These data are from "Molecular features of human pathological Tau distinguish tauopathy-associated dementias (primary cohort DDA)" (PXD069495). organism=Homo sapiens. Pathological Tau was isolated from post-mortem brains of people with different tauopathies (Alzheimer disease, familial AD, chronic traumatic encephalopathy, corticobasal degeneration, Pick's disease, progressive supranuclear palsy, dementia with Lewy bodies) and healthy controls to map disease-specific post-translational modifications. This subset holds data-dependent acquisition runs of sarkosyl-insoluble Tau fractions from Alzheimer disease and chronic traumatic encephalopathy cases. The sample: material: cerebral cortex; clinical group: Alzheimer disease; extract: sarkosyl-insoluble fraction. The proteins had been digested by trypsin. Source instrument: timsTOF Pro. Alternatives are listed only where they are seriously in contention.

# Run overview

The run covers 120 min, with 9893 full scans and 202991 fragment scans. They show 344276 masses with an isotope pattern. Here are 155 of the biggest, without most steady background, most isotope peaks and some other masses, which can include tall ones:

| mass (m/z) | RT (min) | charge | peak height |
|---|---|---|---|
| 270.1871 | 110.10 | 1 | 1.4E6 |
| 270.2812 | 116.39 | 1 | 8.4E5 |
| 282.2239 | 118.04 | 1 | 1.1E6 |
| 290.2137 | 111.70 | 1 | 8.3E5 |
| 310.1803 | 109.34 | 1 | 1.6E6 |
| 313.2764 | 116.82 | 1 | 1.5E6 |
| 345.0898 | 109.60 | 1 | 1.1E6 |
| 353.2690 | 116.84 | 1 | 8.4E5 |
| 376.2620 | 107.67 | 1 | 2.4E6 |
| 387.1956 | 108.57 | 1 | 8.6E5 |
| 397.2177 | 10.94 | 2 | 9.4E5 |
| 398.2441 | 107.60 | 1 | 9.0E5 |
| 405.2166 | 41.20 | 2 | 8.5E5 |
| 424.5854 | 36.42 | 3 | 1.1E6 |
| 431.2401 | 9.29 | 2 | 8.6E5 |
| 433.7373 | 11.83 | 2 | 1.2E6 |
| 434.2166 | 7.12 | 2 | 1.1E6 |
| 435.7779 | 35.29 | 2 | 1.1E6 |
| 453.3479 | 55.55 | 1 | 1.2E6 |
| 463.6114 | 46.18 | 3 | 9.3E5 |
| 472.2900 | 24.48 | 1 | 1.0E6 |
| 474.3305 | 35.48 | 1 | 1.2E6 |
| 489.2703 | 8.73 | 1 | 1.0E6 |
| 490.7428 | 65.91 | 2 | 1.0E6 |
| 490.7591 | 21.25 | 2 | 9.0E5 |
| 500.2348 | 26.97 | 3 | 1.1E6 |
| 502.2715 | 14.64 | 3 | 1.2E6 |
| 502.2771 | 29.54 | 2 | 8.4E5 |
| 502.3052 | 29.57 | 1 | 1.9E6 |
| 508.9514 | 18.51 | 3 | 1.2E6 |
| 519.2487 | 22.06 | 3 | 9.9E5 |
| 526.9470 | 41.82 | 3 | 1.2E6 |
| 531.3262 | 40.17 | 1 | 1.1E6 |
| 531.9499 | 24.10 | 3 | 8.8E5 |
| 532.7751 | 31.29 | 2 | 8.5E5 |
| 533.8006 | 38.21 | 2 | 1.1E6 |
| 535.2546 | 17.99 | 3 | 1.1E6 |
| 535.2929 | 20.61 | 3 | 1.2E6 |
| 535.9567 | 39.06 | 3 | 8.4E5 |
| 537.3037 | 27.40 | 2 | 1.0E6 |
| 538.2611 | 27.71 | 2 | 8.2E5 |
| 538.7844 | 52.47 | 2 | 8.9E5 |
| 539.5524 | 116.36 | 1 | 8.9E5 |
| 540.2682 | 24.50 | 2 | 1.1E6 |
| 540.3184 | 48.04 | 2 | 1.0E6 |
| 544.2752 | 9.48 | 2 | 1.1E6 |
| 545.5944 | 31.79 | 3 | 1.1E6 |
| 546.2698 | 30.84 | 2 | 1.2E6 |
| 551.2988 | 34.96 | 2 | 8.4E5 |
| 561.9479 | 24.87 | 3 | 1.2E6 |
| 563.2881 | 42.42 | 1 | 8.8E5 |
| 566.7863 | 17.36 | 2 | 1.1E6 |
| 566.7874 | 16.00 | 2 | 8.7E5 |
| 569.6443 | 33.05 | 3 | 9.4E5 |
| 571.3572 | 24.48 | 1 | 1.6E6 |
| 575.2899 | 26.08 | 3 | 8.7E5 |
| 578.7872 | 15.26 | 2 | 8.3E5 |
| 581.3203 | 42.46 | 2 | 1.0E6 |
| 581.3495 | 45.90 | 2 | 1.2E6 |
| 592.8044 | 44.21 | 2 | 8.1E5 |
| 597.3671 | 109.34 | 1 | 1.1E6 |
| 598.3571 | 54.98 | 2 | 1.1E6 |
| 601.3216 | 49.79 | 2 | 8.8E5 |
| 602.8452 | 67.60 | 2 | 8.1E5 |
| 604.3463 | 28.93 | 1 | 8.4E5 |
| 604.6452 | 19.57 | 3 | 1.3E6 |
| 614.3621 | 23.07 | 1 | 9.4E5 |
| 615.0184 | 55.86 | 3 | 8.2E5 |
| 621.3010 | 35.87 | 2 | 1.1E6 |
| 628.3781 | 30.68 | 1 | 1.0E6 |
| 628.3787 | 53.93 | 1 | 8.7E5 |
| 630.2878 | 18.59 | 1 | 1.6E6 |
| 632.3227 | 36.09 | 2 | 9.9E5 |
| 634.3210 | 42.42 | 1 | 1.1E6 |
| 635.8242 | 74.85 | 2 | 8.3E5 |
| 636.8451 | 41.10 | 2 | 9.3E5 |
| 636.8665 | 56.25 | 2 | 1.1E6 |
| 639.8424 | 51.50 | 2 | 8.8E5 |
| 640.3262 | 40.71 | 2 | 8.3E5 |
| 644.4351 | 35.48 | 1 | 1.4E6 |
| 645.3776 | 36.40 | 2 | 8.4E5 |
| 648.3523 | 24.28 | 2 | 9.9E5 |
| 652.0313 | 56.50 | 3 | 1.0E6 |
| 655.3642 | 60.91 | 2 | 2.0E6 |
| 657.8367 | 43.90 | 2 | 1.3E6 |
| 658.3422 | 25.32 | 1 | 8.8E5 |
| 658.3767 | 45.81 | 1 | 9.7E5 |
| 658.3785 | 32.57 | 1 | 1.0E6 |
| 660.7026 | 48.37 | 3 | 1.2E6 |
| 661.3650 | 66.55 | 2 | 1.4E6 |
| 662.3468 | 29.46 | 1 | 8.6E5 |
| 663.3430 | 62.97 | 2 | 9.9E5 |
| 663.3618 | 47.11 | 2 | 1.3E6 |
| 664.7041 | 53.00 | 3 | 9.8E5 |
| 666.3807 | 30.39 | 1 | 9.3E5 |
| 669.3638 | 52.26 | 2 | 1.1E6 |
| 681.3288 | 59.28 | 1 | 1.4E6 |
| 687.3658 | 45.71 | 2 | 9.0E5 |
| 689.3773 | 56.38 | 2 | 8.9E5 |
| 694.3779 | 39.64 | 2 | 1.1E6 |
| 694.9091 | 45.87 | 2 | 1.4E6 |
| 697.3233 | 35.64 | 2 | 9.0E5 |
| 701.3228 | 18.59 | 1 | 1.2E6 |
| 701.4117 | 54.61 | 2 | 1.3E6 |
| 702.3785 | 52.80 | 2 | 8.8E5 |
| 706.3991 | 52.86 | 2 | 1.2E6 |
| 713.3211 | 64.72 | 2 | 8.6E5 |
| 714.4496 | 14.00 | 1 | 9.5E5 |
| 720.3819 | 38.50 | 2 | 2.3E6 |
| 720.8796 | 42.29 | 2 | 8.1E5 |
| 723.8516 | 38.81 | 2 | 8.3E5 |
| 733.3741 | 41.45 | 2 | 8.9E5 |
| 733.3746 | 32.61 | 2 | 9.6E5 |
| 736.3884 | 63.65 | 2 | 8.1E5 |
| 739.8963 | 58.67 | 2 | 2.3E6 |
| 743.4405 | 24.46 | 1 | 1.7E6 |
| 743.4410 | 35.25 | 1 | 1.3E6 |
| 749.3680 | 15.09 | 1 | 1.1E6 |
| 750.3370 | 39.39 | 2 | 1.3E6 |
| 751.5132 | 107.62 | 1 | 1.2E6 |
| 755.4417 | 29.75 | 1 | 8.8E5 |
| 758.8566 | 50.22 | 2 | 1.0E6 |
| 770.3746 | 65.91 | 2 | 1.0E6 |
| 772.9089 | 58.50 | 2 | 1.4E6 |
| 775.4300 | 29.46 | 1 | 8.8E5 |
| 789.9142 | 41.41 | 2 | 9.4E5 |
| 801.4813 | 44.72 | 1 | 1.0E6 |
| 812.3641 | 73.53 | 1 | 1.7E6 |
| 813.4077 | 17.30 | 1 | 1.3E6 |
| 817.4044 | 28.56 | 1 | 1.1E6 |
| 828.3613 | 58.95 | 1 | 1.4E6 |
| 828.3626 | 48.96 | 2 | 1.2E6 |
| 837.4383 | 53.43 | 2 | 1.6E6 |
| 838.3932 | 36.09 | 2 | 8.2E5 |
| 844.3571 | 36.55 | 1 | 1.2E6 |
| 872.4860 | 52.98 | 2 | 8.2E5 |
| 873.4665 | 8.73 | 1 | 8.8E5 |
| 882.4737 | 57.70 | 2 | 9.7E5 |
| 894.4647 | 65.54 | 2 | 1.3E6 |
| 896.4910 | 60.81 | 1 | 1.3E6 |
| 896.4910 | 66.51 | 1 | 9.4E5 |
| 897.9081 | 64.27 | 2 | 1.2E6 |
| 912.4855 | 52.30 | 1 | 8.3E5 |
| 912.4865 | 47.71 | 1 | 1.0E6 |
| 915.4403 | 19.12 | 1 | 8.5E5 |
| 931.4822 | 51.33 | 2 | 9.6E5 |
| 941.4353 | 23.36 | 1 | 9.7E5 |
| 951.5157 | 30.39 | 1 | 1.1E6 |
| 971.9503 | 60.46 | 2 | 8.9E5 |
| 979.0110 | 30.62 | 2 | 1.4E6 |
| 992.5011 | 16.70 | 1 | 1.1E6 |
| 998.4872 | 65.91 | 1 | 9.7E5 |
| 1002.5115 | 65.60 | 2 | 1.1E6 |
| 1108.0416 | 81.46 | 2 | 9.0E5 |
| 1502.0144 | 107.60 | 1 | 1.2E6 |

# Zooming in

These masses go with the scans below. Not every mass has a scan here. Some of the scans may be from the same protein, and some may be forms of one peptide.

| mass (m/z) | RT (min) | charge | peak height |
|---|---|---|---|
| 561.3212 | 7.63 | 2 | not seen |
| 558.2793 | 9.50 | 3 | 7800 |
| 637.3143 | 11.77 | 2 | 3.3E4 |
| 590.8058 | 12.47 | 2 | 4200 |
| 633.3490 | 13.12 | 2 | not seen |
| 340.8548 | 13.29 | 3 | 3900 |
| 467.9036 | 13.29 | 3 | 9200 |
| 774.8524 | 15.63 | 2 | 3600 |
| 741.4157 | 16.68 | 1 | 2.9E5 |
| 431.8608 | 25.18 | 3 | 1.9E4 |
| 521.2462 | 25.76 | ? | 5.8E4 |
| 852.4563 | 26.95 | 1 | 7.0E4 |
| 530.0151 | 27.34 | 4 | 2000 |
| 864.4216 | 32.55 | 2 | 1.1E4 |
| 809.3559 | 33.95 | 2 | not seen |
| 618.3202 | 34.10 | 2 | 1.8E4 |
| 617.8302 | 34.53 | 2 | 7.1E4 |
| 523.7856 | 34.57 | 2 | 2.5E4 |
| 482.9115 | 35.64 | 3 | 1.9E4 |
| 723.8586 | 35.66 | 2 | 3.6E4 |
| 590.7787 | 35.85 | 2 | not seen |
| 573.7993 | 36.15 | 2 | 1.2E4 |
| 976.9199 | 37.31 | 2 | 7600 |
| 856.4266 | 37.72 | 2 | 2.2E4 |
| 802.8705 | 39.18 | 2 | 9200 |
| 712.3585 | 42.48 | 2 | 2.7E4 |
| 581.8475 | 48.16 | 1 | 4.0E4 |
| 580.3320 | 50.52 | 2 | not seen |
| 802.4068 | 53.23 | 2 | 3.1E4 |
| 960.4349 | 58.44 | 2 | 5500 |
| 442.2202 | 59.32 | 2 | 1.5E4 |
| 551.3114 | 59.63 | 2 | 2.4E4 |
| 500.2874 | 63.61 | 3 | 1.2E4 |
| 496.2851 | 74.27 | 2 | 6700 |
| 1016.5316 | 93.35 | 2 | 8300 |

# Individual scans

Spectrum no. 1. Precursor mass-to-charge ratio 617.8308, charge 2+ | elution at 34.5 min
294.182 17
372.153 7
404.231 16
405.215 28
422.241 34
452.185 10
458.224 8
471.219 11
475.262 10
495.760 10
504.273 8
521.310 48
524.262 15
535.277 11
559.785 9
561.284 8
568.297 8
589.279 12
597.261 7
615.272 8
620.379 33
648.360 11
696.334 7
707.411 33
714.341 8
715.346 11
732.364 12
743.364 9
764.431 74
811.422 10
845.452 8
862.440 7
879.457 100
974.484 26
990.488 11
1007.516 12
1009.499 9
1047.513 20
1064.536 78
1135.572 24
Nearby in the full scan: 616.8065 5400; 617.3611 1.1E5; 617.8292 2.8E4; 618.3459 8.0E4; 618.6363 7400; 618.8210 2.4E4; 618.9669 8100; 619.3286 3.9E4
Peptide: VAGQDGSVVQFK, probability 0.99
Source protein: Small ubiquitin-related modifier 2 (SUMO2, P61956) (or a close relative)
Fragment matches: y2 = 294.182 | y3 = 422.241 | y4 = 521.310 | y5 = 620.379 | y6 = 707.411 | y7 = 764.431 | y8 = 879.457 | y9 = 1007.516 | y10 = 1064.536 | y11 = 1135.572 | y11^2 = 568.297 | b5 = 471.219 | b7 = 615.272 | b8 = 714.341 | y3-H2O = 404.231 | y3-NH3 = 405.215 | y4-NH3 = 504.273 | y8-NH3 = 862.440 | y9-NH3 = 990.488 | y10-NH3 = 1047.513 | y10-NH3^2 = 524.262 | y11-NH3^2 = 559.785 | b7-H2O = 597.261 | b8-H2O = 696.334 | internal-AGQD = 372.153

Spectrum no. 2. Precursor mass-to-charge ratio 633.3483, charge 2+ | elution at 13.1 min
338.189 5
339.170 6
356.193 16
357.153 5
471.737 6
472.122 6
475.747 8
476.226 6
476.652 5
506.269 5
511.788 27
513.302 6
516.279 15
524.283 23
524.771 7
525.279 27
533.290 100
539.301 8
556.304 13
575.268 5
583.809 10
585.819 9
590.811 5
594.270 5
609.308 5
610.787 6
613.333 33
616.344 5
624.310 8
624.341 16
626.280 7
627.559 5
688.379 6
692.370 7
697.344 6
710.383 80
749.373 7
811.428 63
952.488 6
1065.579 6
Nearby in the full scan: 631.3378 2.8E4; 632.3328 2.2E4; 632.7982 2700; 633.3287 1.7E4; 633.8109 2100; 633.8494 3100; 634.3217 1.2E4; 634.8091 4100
Peptide: HPHAIPGSILSH, probability 0.30
Source protein: Outer dynein arm-docking complex subunit 1 (ODAD1, Q96M63), if the peptide is right
Fragment matches: y3 = 356.193 | y6 = 613.333 | y10^2 = 516.279 | b5 = 556.304 | b7 = 710.383 | y3-H2O = 338.189 | b7-H2O = 692.370 | prec-H2O^2 = 624.341

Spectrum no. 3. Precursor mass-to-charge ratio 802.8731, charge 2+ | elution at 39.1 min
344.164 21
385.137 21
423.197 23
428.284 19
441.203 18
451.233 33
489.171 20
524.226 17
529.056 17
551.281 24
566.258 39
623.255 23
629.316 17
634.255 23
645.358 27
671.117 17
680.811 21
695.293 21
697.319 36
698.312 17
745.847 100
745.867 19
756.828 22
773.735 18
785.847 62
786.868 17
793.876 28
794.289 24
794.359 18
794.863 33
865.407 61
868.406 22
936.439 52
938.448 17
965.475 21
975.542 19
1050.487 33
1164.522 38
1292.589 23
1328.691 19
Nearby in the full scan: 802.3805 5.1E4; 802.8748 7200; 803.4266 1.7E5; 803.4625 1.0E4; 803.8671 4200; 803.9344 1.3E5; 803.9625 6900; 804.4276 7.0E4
Peptide: NPTQNNAGLEDFER, probability 0.99
Source protein: cAMP-dependent protein kinase catalytic subunit beta (PRKACB, P22694)
Fragment matches: y3 = 451.233 | y4 = 566.258 | y5 = 695.293 | y7 = 865.407 | y8 = 936.439 | y9 = 1050.487 | y10 = 1164.522 | y11 = 1292.589 | y12^2 = 697.319 | y13^2 = 745.847 | b4 = 441.203 | b4-H2O = 423.197 | prec-H2O^2 = 793.876 | prec-NH3^2 = 794.359 | prec-NH3^2 isotope = 794.863

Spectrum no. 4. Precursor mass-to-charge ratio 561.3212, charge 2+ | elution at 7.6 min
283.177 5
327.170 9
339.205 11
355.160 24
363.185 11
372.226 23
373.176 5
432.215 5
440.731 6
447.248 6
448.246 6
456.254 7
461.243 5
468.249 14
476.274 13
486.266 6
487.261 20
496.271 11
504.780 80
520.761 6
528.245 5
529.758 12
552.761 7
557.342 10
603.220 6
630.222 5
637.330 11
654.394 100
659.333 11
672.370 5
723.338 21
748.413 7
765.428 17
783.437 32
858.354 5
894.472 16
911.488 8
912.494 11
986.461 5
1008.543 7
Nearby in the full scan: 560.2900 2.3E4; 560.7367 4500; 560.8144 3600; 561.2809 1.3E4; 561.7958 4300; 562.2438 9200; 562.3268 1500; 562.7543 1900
Peptide: LPQEPGKPQK, probability 0.99
Source protein: Microtubule-associated protein 1A (MAP1A, P78559)
Fragment matches: y3 = 372.226 | y5 = 557.342 | y6 = 654.394 | y7 = 783.437 | y8 = 911.488 | y8^2 = 456.254 | y9 = 1008.543 | y9^2 = 504.780 | b3 = 339.205 | b4 = 468.249 | y7-H2O = 765.428 | y8-NH3 = 894.472 | y8-H2O^2 = 447.248 | y9-NH3^2 = 496.271 | internal-PGK = 283.177 | internal-PQE = 355.160 | internal-PQEPGK = 637.330

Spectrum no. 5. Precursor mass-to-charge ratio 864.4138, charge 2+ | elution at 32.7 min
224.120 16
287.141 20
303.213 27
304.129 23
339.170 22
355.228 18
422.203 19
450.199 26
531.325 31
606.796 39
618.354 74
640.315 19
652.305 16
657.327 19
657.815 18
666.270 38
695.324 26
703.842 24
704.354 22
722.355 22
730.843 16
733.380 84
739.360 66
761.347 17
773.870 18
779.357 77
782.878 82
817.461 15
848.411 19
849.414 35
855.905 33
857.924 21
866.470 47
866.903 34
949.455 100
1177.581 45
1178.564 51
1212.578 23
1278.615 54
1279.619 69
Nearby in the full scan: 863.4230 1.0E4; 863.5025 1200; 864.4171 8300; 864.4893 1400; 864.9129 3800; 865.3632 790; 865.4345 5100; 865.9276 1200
Peptide: YSAQTDITDDSLDRK, probability 0.99
Source protein: Microtubule-associated protein 1A (MAP1A, P78559)
Fragment matches: y2 = 303.213 | y4 = 531.325 | y5 = 618.354 | y6 = 733.380 | y7 = 848.411 | y8 = 949.455 | y10 = 1177.581 | y11 = 1278.615 | y12^2 = 703.842 | y13^2 = 739.360 | y14^2 = 782.878 | b4 = 450.199 | b6 = 666.270 | b7 = 779.357 | y12-NH3^2 = 695.324 | y13-NH3^2 = 730.843 | y14-H2O^2 = 773.870 | b3-H2O = 304.129 | b7-H2O = 761.347 | a4 = 422.203 | prec-NH3^2 = 855.905 | y11 isotope = 1279.619

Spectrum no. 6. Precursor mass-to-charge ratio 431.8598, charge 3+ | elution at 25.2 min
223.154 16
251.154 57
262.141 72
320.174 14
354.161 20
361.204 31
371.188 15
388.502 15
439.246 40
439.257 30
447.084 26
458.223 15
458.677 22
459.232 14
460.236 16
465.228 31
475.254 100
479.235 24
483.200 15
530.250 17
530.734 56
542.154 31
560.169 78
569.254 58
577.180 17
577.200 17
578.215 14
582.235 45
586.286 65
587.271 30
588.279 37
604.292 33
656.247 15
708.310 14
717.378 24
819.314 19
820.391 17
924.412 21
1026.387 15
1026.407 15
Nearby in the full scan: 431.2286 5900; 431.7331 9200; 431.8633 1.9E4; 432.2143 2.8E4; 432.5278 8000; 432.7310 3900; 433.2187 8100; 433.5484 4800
Peptide: none found

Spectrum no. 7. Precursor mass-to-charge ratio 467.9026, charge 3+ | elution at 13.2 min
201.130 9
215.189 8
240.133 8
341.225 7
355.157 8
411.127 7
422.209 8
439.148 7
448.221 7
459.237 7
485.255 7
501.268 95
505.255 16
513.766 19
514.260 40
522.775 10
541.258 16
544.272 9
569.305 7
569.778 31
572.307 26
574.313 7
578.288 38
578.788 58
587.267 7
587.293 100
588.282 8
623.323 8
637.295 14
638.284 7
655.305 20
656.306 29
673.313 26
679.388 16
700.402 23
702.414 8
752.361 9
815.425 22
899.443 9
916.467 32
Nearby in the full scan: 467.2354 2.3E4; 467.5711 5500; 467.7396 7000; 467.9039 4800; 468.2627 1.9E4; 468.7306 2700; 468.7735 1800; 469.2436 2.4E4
Peptide: DLEQTDKAPEQK, probability 0.99
Source protein: Microtubule-associated protein 1A (MAP1A, P78559)
Fragment matches: y4 = 501.268 | y5 = 572.307 | y6 = 700.402 | y7 = 815.425 | y8 = 916.467 | y9^2 = 522.775 | y10^2 = 587.293 | b5 = 587.267 | y8-NH3 = 899.443 | y9-H2O^2 = 513.766 | y9-NH3^2 = 514.260 | y10-H2O^2 = 578.288 | y10-NH3^2 = 578.788

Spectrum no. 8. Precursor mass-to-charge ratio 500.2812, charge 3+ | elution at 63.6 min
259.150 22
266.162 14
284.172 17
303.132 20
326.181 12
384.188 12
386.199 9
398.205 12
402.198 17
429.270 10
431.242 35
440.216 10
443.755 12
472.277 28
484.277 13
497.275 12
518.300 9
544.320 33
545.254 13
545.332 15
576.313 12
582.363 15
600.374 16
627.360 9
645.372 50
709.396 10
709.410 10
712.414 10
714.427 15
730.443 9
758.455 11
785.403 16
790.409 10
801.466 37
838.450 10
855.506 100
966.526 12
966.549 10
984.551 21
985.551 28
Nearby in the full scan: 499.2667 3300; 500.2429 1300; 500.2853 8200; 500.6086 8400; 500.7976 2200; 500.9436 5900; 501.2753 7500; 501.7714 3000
Peptide: VSNTIEPLTLFHK, probability 0.99
Source protein: Microtubule-associated protein 1A (MAP1A, P78559)
Fragment matches: y2 = 284.172 | y3 = 431.242 | y4 = 544.320 | y5 = 645.372 | y6 = 758.455 | y7 = 855.506 | y8 = 984.551 | b4 = 402.198 | y2-H2O = 266.162 | y5-H2O = 627.360 | y8-H2O = 966.549 | b4-H2O = 384.188 | b5-H2O = 497.275 | internal-SNT = 303.132

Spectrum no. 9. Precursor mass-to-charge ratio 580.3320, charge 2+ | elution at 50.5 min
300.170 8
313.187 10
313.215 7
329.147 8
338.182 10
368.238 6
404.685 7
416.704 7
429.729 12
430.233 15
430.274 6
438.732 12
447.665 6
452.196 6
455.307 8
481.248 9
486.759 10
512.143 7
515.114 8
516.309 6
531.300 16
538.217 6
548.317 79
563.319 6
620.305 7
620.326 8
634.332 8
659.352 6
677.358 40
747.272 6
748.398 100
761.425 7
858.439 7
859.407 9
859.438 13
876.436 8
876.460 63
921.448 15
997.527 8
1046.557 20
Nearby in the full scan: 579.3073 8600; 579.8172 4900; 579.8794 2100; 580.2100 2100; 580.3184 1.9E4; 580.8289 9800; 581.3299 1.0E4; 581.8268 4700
Peptide: LGIQAEPLYR, probability 0.99
Source protein: Microtubule-associated protein 1A (MAP1A, P78559)
Fragment matches: y2 = 338.182 | y4 = 548.317 | y5 = 677.358 | y6 = 748.398 | y7 = 876.460 | y7^2 = 438.732 | y9 = 1046.557 | y5-H2O = 659.352 | y7-H2O = 858.439 | y7-NH3 = 859.438 | y7-H2O^2 = 429.729 | y8-NH3^2 = 486.759 | internal-IQA = 313.187 | internal-QAE = 329.147

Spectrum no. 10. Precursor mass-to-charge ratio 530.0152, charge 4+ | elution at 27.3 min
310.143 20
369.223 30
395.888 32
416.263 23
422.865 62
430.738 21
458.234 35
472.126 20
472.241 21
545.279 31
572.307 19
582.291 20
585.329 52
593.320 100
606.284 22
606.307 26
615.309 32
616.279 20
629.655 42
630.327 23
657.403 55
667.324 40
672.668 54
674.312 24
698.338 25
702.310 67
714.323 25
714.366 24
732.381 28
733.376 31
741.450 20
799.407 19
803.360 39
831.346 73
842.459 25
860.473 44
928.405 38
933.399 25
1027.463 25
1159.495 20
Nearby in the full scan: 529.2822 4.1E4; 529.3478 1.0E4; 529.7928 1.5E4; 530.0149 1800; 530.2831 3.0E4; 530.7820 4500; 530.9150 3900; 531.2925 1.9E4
Peptide: TEAREESEPEVKEDVIEK, probability 0.90
Source protein: Microtubule-associated protein 1A (MAP1A, P78559)
Fragment matches: y6 = 732.381 | y7 = 860.473 | y7^2 = 430.738 | y10^2 = 593.320 | y10^3 = 395.888 | y16^3 = 629.655 | y17^3 = 672.668 | b4 = 458.234 | b7 = 803.360 | y5-H2O = 585.329 | y6-H2O = 714.366 | y7-H2O = 842.459 | internal-VKED = 472.241 | internal-PEVKED = 698.338

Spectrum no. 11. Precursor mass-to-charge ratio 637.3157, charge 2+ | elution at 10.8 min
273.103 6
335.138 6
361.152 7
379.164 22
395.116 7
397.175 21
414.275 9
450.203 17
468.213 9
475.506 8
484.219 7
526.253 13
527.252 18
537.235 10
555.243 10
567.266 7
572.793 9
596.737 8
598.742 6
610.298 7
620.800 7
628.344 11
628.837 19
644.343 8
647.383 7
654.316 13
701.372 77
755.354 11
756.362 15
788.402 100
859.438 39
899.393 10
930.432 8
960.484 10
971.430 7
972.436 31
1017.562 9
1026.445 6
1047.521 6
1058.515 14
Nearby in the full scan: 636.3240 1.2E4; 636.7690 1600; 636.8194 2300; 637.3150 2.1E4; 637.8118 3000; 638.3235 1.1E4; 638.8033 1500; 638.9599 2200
Peptide: EPSTASGGGQLNR, probability 0.99
Source protein: RAB11-binding protein RELCH (RELCH, Q9P260)
Fragment matches: y6 = 644.343 | y7 = 701.372 | y8 = 788.402 | y9 = 859.438 | y10 = 960.484 | y11 = 1047.521 | y12^2 = 572.793 | b4-H2O = 397.175 | b5-H2O = 468.213 | b6-H2O = 555.243

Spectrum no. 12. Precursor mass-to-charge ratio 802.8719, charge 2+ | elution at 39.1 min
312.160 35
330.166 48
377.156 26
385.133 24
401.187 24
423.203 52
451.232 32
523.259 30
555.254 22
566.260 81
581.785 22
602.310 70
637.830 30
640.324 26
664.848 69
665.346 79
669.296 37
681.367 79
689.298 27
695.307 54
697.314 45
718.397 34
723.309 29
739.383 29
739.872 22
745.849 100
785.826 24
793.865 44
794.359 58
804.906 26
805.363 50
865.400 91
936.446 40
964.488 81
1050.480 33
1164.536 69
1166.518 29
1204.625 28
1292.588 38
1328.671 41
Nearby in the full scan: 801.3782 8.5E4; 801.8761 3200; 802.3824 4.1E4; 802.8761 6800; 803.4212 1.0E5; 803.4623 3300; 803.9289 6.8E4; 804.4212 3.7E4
Same precursor as scan 3 and at about the same time. Recurring here: that scan's y5, y7, y8, y9, y10, y11, y12^2 and y13^2.
Peptide: NPTQNNAGLEDFER, probability 0.99
Source protein: cAMP-dependent protein kinase catalytic subunit beta (PRKACB, P22694)
Fragment matches: y3 = 451.232 | y4 = 566.260 | y5 = 695.307 | y7 = 865.400 | y8 = 936.446 | y9 = 1050.480 | y10 = 1164.536 | y11 = 1292.588 | y12^2 = 697.314 | y13^2 = 745.849 | b5 = 555.254 | b6 = 669.296 | b4-H2O = 423.203 | b7-NH3 = 723.309 | prec-H2O^2 = 793.865 | prec-NH3^2 = 794.359

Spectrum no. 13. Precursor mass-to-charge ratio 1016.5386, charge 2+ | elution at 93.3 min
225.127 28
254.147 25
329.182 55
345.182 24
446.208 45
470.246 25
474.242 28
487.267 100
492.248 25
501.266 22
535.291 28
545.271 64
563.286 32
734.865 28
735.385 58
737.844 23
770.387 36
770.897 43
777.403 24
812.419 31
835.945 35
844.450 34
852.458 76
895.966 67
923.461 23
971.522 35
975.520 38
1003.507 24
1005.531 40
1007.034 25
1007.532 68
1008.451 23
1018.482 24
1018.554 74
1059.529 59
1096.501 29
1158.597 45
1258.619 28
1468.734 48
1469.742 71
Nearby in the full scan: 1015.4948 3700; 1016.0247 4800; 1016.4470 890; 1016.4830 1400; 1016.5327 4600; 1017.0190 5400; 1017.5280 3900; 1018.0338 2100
Peptide: no peptide assigned

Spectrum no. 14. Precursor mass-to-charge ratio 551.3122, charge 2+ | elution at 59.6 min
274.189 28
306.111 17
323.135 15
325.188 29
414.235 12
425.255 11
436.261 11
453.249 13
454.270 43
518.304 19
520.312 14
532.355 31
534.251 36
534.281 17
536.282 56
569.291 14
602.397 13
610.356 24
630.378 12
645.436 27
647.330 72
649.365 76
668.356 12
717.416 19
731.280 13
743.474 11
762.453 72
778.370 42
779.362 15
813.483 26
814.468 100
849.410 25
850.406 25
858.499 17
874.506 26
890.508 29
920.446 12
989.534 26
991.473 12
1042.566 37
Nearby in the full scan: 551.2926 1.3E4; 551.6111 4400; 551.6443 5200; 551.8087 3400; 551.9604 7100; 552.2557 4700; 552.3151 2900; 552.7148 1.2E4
Peptide: NPQLIFDVR, probability 0.99
Source protein: Plexin-B3 (PLXNB3, Q9ULL4)
Fragment matches: y2 = 274.189 | y4 = 536.282 | y5 = 649.365 | y5^2 = 325.188 | y6 = 762.453 | y7 = 890.508 | b4 = 453.249 | b3-NH3 = 323.135 | a4 = 425.255

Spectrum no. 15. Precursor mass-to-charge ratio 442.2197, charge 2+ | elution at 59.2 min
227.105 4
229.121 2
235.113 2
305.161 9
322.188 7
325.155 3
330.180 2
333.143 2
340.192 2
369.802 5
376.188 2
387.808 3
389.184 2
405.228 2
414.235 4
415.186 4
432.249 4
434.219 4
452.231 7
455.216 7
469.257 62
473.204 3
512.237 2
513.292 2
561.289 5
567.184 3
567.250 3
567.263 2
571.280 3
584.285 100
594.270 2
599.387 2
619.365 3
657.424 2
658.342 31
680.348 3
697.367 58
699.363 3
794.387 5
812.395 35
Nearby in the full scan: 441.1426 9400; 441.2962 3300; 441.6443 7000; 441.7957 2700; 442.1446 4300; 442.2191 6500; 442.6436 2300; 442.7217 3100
Peptide: ADLDFFR, probability 0.99
Source protein: Microtubule-associated protein 1A (MAP1A, P78559)
Fragment matches: y2 = 322.188 | y3 = 469.257 | y4 = 584.285 | y5 = 697.367 | y6 = 812.395 | b4 = 415.186 | y2-NH3 = 305.161 | y3-NH3 = 452.231 | y5-NH3 = 680.348 | y6-H2O = 794.387 | internal-LDF = 376.188

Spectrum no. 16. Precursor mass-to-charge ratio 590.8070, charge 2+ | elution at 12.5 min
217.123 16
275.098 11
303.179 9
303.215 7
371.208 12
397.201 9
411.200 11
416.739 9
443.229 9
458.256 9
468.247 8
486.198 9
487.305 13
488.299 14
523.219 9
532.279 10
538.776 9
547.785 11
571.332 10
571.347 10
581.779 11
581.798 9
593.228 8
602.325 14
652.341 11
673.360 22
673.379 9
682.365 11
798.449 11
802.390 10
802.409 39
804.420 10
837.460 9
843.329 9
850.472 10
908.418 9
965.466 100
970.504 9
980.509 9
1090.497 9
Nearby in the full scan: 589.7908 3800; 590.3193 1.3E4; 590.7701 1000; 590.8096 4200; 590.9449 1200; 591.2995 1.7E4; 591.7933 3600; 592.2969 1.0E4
Peptide: SKYEADAIQR, probability 0.99
Source protein: Myosin-7B (MYH7B, A7E2Y1)
Fragment matches: y2 = 303.179 | y4 = 487.305 | y5 = 602.325 | y6 = 673.360 | y7 = 802.409 | y8 = 965.466 | y9-NH3^2 = 538.776 | prec-H2O^2 = 581.798

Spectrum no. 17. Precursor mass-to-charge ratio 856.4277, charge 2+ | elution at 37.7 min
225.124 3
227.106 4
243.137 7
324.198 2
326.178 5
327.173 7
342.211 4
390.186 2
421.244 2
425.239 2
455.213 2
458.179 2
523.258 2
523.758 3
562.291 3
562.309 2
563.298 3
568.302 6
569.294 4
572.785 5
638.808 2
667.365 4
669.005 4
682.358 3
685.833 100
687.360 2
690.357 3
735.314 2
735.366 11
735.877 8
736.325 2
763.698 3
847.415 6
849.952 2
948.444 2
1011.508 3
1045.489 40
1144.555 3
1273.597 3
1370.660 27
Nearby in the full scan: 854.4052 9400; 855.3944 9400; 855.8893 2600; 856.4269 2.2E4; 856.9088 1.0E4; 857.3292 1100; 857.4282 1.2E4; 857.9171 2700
Peptide: ELVPEVPEEQGSKDR, probability 0.99
Source protein: Microtubule-associated protein 1A (MAP1A, P78559)
Fragment matches: y5 = 562.291 | y6 = 690.357 | y8 = 948.444 | y9 = 1045.489 | y9^2 = 523.258 | y10 = 1144.555 | y10^2 = 572.785 | y11 = 1273.597 | y12 = 1370.660 | y12^2 = 685.833 | y13^2 = 735.366 | b2 = 243.137 | b5 = 568.302 | b6 = 667.365 | b2-H2O = 225.124 | b3-H2O = 324.198 | b4-H2O = 421.244 | prec-H2O^2 = 847.415 | internal-VPEV = 425.239 | internal-EVPE = 455.213

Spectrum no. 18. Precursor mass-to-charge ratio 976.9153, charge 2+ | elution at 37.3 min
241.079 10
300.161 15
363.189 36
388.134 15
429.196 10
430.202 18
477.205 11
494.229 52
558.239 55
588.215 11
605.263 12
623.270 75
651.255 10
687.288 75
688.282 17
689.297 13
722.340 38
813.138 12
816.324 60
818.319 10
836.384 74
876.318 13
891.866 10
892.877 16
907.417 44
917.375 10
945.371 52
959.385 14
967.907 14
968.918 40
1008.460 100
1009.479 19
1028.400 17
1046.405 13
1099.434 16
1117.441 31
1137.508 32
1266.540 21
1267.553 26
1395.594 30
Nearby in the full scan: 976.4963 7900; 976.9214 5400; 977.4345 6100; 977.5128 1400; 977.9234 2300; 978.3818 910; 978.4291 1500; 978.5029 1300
Peptide: AVEEEEEETANVEMSEK, probability 0.99
Source protein: Microtubule-associated protein 1A (MAP1A, P78559)
Fragment matches: y3 = 363.189 | y4 = 494.229 | y5 = 623.270 | y6 = 722.340 | y7 = 836.384 | y8 = 907.417 | y9 = 1008.460 | y10 = 1137.508 | y11 = 1266.540 | y12 = 1395.594 | y15^2 = 891.866 | b3 = 300.161 | b4 = 429.196 | b5 = 558.239 | b6 = 687.288 | b7 = 816.324 | b8 = 945.371 | b9 = 1046.405 | b10 = 1117.441 | y4-NH3 = 477.205 | y5-H2O = 605.263 | y12-H2O^2 = 689.297 | b9-H2O = 1028.400 | b10-H2O = 1099.434 | a8 = 917.375 | prec-H2O^2 = 967.907 | internal-EEE = 388.134 | y11 isotope = 1267.553

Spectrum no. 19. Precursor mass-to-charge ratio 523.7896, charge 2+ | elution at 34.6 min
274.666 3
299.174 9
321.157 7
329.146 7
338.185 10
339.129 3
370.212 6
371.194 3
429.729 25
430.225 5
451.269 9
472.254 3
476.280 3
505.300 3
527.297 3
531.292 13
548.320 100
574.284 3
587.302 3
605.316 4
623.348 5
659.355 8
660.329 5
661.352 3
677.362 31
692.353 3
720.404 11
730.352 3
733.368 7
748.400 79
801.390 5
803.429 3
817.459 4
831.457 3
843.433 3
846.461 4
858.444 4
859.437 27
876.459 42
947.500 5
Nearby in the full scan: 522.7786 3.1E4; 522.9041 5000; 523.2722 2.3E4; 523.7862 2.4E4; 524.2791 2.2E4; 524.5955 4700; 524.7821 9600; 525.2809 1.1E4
Compared with scan 9, the neutral mass is about 113.08 Da lighter. Recurring here: that scan's y2, y4, y5, y6 and y7.
Peptide: GIQAEPLYR, probability 0.99
Source protein: Microtubule-associated protein 1A (MAP1A, P78559)
Fragment matches: y2 = 338.185 | y3 = 451.269 | y4 = 548.320 | y4^2 = 274.666 | y5 = 677.362 | y6 = 748.400 | y7 = 876.459 | b3 = 299.174 | b4 = 370.212 | y2-NH3 = 321.157 | y4-NH3 = 531.292 | y5-H2O = 659.355 | y5-NH3 = 660.329 | y7-H2O = 858.444 | y7-NH3 = 859.437 | y7-H2O^2 = 429.729 | y7-NH3^2 = 430.225 | b7-NH3 = 692.353 | internal-QAE = 329.146

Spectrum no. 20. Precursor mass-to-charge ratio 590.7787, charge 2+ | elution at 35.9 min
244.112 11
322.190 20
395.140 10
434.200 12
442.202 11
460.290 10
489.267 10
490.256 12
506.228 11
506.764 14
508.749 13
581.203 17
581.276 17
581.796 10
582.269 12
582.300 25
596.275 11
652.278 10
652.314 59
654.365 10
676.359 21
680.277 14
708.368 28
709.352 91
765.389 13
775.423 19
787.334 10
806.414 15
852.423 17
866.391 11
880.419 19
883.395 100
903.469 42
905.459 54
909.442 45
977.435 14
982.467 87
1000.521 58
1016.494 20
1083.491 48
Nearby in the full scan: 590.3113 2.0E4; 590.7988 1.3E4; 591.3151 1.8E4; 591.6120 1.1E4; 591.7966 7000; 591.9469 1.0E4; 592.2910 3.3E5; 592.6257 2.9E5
Peptide: PC(pam)GSLAFSGDR, probability 0.99
Source protein: Microtubule-associated protein 1A (MAP1A, P78559)
Fragment matches: y4 = 434.200 | y5 = 581.276 | y6 = 652.314 | y7 = 765.389 | y8 = 852.423 | y9 = 909.442 | y10 = 1083.491 | a2 = 244.112 | prec-NH3^2 = 582.269

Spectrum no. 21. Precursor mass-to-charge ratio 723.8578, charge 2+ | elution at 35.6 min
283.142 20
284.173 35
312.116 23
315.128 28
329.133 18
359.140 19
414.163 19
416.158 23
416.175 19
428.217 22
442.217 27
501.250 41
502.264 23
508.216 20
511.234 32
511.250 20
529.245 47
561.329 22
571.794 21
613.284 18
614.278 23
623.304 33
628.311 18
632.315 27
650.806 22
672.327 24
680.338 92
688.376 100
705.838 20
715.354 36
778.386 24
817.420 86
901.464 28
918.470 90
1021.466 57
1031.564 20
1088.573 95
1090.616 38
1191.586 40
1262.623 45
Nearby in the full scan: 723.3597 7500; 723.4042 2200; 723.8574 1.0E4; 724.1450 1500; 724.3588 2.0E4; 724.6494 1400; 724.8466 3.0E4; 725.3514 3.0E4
Peptide: SPC(pam)GLTEQYLHK, probability 0.99
Source protein: Microtubule-associated protein 1A (MAP1A, P78559)
Fragment matches: y2 = 284.173 | y5 = 688.376 | y6 = 817.420 | y7 = 918.470 | y8 = 1031.564 | y9 = 1088.573 | y10 = 1262.623 | y11^2 = 680.338 | b3 = 359.140 | b4 = 416.158 | b5 = 529.245 | b11^2 = 650.806 | y10-NH3^2 = 623.304 | b5-H2O = 511.234 | a5 = 501.250 | prec-NH3^2 = 715.354

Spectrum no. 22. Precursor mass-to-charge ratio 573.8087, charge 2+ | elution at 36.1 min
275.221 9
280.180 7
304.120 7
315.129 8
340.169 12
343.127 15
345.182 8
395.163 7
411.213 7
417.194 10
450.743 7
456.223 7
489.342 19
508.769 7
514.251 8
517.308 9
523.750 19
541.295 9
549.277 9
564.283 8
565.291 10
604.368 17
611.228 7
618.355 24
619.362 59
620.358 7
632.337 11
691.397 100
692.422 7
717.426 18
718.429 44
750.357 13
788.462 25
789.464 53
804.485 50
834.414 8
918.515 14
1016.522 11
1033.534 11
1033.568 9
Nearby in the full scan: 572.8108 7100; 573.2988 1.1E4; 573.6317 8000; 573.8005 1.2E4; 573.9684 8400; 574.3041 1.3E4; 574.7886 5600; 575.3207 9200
Peptide: (ac)-ADNLSDTLKK, probability 0.99
Source protein: a variant or close relative of Rap1 GTPase-GDP dissociation stimulator 1 (RAP1GDS1, P52306)
Fragment matches: y4 = 489.342 | y5 = 604.368 | y6 = 691.397 | y7 = 804.485 | y8 = 918.515 | y9 = 1033.568 | b3 = 343.127 | y9-NH3 = 1016.522 | y9-NH3^2 = 508.769 | a3 = 315.129 | prec-NH3^2 = 565.291

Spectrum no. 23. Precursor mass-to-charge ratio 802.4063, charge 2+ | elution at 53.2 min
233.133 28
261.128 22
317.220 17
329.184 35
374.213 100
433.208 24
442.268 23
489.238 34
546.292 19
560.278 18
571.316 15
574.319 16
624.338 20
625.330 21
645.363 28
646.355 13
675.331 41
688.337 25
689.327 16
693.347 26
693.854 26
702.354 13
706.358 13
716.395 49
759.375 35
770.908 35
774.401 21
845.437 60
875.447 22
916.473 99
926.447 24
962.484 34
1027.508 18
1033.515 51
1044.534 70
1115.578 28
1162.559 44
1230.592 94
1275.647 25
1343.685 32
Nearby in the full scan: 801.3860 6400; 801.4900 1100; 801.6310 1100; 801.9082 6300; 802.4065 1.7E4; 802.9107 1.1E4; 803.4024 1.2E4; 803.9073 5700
Peptide: M(ox)LIDAQAEAAEQLGK, probability 0.99
Source protein: Rap1 GTPase-GDP dissociation stimulator 1 (RAP1GDS1, P52306)
Fragment matches: y3 = 317.220 | y5 = 574.319 | y6 = 645.363 | y7 = 716.395 | y8 = 845.437 | y9 = 916.473 | y10 = 1044.534 | y11 = 1115.578 | y12 = 1230.592 | y13 = 1343.685 | b2 = 261.128 | b3 = 374.213 | b4 = 489.238 | b5 = 560.278 | b6 = 688.337 | b7 = 759.375 | y10-NH3 = 1027.508 | b6-CH4SO = 624.338 | a2 = 233.133
Probable co-eluting peptide: TVQIEASTVEIEER (2+), giving b3 = 329.184 | y3 = 433.208 | b4 = 442.268 | y4 = 546.292 | y5 = 675.331 | y6 = 774.401 | y7 = 875.447 | y8 = 962.484 | y9 = 1033.515 | y10 = 1162.559 | y11 = 1275.647

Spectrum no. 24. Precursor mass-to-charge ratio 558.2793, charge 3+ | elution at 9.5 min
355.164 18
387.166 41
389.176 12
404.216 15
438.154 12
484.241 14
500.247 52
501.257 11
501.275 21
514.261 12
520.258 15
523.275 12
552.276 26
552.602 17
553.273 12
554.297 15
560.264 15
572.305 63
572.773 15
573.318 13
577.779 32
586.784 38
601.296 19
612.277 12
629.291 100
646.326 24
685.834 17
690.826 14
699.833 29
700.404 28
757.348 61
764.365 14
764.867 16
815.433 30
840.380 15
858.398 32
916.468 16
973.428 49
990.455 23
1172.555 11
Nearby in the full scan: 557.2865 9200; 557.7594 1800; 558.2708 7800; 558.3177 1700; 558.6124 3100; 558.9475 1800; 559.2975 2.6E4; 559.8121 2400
Compared with scan 7, this peptide measures about 271.13 Da heavier. Shared peaks include that scan's y4, y5, y6, y7 and y8. Shifted by that mass: scan 7's b5 to 858.398 (b7 here).
Peptide: DRDLEQTDKAPEQK, probability 0.99
Source protein: Microtubule-associated protein 1A (MAP1A, P78559)
Fragment matches: y3 = 404.216 | y4 = 501.275 | y5 = 572.305 | y6 = 700.404 | y7 = 815.433 | y8 = 916.468 | b3 = 387.166 | b4 = 500.247 | b5 = 629.291 | b6 = 757.348 | b7 = 858.398 | b8 = 973.428 | b10 = 1172.555 | b10^2 = 586.784 | b12^2 = 699.833 | y4-NH3 = 484.241 | y5-H2O = 554.297 | y9-NH3^2 = 514.261 | b5-NH3 = 612.277 | b7-H2O = 840.380 | b10-H2O^2 = 577.779 | b12-H2O^2 = 690.826 | a5 = 601.296 | prec-H2O^3 = 552.276 | prec-NH3^3 = 552.602 | internal-PEQ = 355.164

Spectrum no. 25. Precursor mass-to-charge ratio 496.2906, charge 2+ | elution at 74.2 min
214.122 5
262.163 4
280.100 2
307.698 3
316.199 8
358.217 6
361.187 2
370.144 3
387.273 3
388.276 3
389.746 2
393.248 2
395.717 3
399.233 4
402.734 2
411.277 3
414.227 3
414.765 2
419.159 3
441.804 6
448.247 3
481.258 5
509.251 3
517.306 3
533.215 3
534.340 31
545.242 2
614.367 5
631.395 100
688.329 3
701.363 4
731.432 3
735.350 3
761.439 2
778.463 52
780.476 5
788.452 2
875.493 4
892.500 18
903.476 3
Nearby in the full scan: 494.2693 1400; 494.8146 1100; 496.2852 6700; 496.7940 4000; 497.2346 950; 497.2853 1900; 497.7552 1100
Peptide: VNFPFLVR, probability 0.99
Source protein: cAMP-dependent protein kinase catalytic subunit beta (PRKACB, P22694)
Fragment matches: y3 = 387.273 | y4 = 534.340 | y5 = 631.395 | y5^2 = 316.199 | y6 = 778.463 | y7 = 892.500 | b2 = 214.122 | b3 = 361.187 | y4-NH3 = 517.306 | y5-NH3 = 614.367 | y6-NH3 = 761.439 | y7-NH3 = 875.493 | b6-NH3 = 701.363

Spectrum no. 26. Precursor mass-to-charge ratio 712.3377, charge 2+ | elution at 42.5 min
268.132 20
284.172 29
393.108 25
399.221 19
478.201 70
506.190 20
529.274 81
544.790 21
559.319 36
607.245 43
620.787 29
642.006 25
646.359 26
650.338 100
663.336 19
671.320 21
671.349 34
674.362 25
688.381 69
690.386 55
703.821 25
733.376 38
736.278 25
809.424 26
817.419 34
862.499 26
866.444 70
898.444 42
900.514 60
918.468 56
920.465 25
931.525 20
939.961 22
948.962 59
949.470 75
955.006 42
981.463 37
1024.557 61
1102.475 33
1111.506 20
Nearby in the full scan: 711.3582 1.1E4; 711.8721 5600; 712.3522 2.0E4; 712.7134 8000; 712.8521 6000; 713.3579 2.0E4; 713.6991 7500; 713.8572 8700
Compared with scan 21, this peptide measures about 23.04 Da lighter. Shared peaks include scan 21's y2, y5, y6 and y7. Shifted by that mass: scan 21's b4 to 393.108.
Peptide: SPC(triox)GLTEQYLHK, probability 0.85
Source protein: Microtubule-associated protein 1A (MAP1A, P78559)
Fragment matches: y2 = 284.172 | y5 = 688.381 | y6 = 817.419 | y7 = 918.468 | y9^2 = 544.790 | b4 = 393.108 | b5 = 506.190 | b6 = 607.245 | b7 = 736.278 | y5-NH3 = 671.349 | prec-NH3^2 = 703.821

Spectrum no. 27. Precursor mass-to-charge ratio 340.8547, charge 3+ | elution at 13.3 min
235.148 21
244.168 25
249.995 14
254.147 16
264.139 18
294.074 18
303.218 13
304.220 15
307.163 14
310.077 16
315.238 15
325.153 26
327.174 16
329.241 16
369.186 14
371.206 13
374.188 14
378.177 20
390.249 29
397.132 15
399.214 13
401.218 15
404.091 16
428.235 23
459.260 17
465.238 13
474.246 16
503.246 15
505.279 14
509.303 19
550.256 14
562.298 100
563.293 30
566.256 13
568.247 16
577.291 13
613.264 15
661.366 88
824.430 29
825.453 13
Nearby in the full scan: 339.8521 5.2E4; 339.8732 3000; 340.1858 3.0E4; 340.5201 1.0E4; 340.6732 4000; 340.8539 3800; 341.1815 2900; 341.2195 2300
Peptide: VPYVGDSKR, probability 0.99
Source protein: Inositol-3-phosphate synthase 1 (ISYNA1, Q9NPH2)
Fragment matches: y2 = 303.218 | y3 = 390.249 | y4 = 505.279 | y5 = 562.298 | y6 = 661.366 | y7 = 824.430 | b4 = 459.260

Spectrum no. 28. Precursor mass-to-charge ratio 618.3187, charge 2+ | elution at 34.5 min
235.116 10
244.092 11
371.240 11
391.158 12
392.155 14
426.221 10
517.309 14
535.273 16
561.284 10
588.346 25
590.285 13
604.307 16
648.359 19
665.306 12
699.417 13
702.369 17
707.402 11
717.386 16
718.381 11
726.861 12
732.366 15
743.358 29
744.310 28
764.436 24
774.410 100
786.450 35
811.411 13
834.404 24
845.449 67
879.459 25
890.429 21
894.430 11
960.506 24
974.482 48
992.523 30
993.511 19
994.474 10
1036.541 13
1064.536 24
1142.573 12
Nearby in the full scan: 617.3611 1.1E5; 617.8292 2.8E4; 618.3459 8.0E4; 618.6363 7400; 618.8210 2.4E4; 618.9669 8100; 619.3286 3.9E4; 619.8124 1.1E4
Peptide: VAGQDGSVVQFK isolated at M+1, probability 0.50; VAGQ(deam)DGSVVQFK, probability 0.10
Either deamidation, or the instrument picked a heavier isotope.
Source protein: Small ubiquitin-related modifier 2 (SUMO2, P61956) (or a close relative), if the peptide is right
Fragment matches, taking the likeliest candidate: y6 = 707.402 | y7 = 764.436 | y8 = 879.459 | y10 = 1064.536

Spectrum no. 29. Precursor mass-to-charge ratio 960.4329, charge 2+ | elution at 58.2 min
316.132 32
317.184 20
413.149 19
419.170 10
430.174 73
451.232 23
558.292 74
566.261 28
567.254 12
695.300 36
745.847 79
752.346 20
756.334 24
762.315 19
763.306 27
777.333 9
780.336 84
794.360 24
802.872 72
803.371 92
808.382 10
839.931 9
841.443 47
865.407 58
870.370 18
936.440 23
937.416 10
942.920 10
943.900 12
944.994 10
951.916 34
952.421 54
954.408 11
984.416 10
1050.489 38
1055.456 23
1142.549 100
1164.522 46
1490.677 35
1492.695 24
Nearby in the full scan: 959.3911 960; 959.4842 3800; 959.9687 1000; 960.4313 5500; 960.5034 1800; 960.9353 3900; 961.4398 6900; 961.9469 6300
Relative to scan 3, the neutral mass is about 315.12 Da heavier. Shared peaks include scan 3's y3, y4, y5, y7, y8, y9, y10 and y13^2. Shifted by that mass: that scan's b4 to 756.334 (b6 here).
Peptide: WENPTQNNAGLEDFER, probability 0.99
Source protein: cAMP-dependent protein kinase catalytic subunit beta (PRKACB, P22694)
Fragment matches: y3 = 451.232 | y4 = 566.261 | y5 = 695.300 | y6 = 808.382 | y7 = 865.407 | y8 = 936.440 | y9 = 1050.489 | y10 = 1164.522 | y13 = 1490.677 | y13^2 = 745.847 | y14^2 = 802.872 | b2 = 316.132 | b3 = 430.174 | b6 = 756.334 | b7 = 870.370 | b8 = 984.416 | b9 = 1055.456 | y14-NH3^2 = 794.360 | b3-NH3 = 413.149 | prec-NH3^2 = 951.916 | y14^2 isotope = 803.371 | prec-NH3^2 isotope = 952.421

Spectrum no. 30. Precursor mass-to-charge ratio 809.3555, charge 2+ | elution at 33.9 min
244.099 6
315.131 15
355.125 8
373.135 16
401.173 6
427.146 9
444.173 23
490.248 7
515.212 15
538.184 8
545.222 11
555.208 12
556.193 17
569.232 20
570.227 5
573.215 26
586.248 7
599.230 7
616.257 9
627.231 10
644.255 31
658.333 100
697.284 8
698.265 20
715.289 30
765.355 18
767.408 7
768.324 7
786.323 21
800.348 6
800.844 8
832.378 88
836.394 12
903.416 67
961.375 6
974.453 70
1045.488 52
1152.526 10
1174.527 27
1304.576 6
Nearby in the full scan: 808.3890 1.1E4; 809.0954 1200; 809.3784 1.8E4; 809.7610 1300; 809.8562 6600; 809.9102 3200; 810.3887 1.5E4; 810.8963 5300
Peptide: AENEEAAAC(pam)PAWER, probability 0.99
Source protein: Microtubule-associated protein 1A (MAP1A, P78559)
Fragment matches: y3 = 490.248 | y5 = 658.333 | y6 = 832.378 | y7 = 903.416 | y8 = 974.453 | y9 = 1045.488 | y10 = 1174.527 | b3 = 315.131 | b4 = 444.173 | b5 = 573.215 | b6 = 644.255 | b7 = 715.289 | b8 = 786.323 | b4-NH3 = 427.146 | b5-H2O = 555.208 | b5-NH3 = 556.193 | b6-NH3 = 627.231 | b7-H2O = 697.284 | b7-NH3 = 698.265 | b8-H2O = 768.324 | a5 = 545.222 | a6 = 616.257 | prec-H2O^2 = 800.348 | prec-NH3^2 = 800.844 | internal-ENE-H2O = 355.125 | internal-ENE = 373.135

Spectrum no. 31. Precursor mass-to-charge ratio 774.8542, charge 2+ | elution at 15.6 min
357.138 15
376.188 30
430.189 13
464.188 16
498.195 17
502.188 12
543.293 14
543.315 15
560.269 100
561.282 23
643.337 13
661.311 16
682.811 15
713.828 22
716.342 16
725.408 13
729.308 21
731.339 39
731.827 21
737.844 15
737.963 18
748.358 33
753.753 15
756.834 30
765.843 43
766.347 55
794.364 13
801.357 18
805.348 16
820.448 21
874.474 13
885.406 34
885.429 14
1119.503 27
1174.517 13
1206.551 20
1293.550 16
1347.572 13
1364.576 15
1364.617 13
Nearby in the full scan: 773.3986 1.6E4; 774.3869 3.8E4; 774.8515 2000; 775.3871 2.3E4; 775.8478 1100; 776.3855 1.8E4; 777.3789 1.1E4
Peptide: SPASSFSHSTPSGN(deam)GK, probability 0.75
Source protein: Microtubule-associated protein 1A (MAP1A, P78559), if the peptide is right
Fragment matches: y4 = 376.188 | y6 = 560.269 | y7 = 661.311 | y8 = 748.358 | y9 = 885.406 | y11 = 1119.503 | y12 = 1206.551 | y13 = 1293.550 | y14 = 1364.617 | y14^2 = 682.811 | y15^2 = 731.339 | b5 = 430.189 | b8 = 801.357 | y14-NH3 = 1347.572 | prec-H2O^2 = 765.843 | prec-NH3^2 = 766.347

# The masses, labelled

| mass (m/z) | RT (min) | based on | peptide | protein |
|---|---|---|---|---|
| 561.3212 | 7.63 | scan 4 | LPQEPGKPQK | MAP1A |
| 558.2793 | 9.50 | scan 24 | DRDLEQTDKAPEQK | MAP1A |
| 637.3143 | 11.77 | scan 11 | EPSTASGGGQLNR | RELCH |
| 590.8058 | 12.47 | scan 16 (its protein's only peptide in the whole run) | SKYEADAIQR | MYH7B (rests on one peptide) |
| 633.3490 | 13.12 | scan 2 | HPHAIPGSILSH (only a guess) | ODAD1, if the peptide is right |
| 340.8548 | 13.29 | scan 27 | VPYVGDSKR | ISYNA1 |
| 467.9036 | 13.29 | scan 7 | DLEQTDKAPEQK | MAP1A |
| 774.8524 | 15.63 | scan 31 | SPASSFSHSTPSGN(deam)GK (uncertain) | MAP1A, if the peptide is right |
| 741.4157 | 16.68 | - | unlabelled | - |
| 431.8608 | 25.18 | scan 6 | unlabelled | - |
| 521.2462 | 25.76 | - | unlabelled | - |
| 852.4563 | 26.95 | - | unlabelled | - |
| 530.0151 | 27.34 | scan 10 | TEAREESEPEVKEDVIEK | MAP1A |
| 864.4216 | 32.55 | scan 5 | YSAQTDITDDSLDRK | MAP1A |
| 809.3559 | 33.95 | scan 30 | AENEEAAAC(pam)PAWER | MAP1A |
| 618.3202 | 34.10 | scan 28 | VAGQDGSVVQFK isolated at M+1 (uncertain) | SUMO2 (or a close relative), if the peptide is right |
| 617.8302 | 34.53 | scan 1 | VAGQDGSVVQFK | SUMO2 (or a close relative) |
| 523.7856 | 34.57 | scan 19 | GIQAEPLYR | MAP1A |
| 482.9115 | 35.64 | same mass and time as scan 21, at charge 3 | SPC(pam)GLTEQYLHK | MAP1A |
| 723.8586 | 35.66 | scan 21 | SPC(pam)GLTEQYLHK | MAP1A |
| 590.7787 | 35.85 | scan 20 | PC(pam)GSLAFSGDR | MAP1A |
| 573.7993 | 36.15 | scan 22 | (ac)-ADNLSDTLKK | a variant or close relative of RAP1GDS1 |
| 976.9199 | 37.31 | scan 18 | AVEEEEEETANVEMSEK | MAP1A |
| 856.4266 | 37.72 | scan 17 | ELVPEVPEEQGSKDR | MAP1A |
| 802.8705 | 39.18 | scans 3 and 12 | NPTQNNAGLEDFER | PRKACB |
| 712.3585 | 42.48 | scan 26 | SPC(triox)GLTEQYLHK | MAP1A |
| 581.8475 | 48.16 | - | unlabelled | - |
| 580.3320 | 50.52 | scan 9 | LGIQAEPLYR | MAP1A |
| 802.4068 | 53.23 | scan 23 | M(ox)LIDAQAEAAEQLGK | RAP1GDS1 |
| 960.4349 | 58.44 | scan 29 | WENPTQNNAGLEDFER | PRKACB |
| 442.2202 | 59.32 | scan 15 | ADLDFFR | MAP1A |
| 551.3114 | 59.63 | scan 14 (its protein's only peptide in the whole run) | NPQLIFDVR | PLXNB3 (rests on one peptide) |
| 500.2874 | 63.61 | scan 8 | VSNTIEPLTLFHK | MAP1A |
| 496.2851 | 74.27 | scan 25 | VNFPFLVR | PRKACB |
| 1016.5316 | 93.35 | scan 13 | unlabelled | - |

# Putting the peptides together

- Scans 3, 12, 25 and 29: 3 peptides of cAMP-dependent protein kinase catalytic subunit beta (PRKACB, P22694). These scans cover residues 31-46 and 99-106 of its 351 residues.
- Scans 4, 5, 7, 8, 9, 10, 15, 17, 18, 19, 20, 21, 24, 26 and 30: 14 peptides of Microtubule-associated protein 1A (MAP1A, P78559). These scans cover residues 169-178, 180-192, 594-608, 638-655, 937-953, 1125-1134, 1172-1183, 1273-1287, 1520-1533, 2190-2200, 2377-2390 and 2707-2713 of its 2803 residues. Scan 31 may belong here too.
- Scans 22 and 23: 2 peptides of Rap1 GTPase-GDP dissociation stimulator 1 (RAP1GDS1, P52306) or of its close relatives.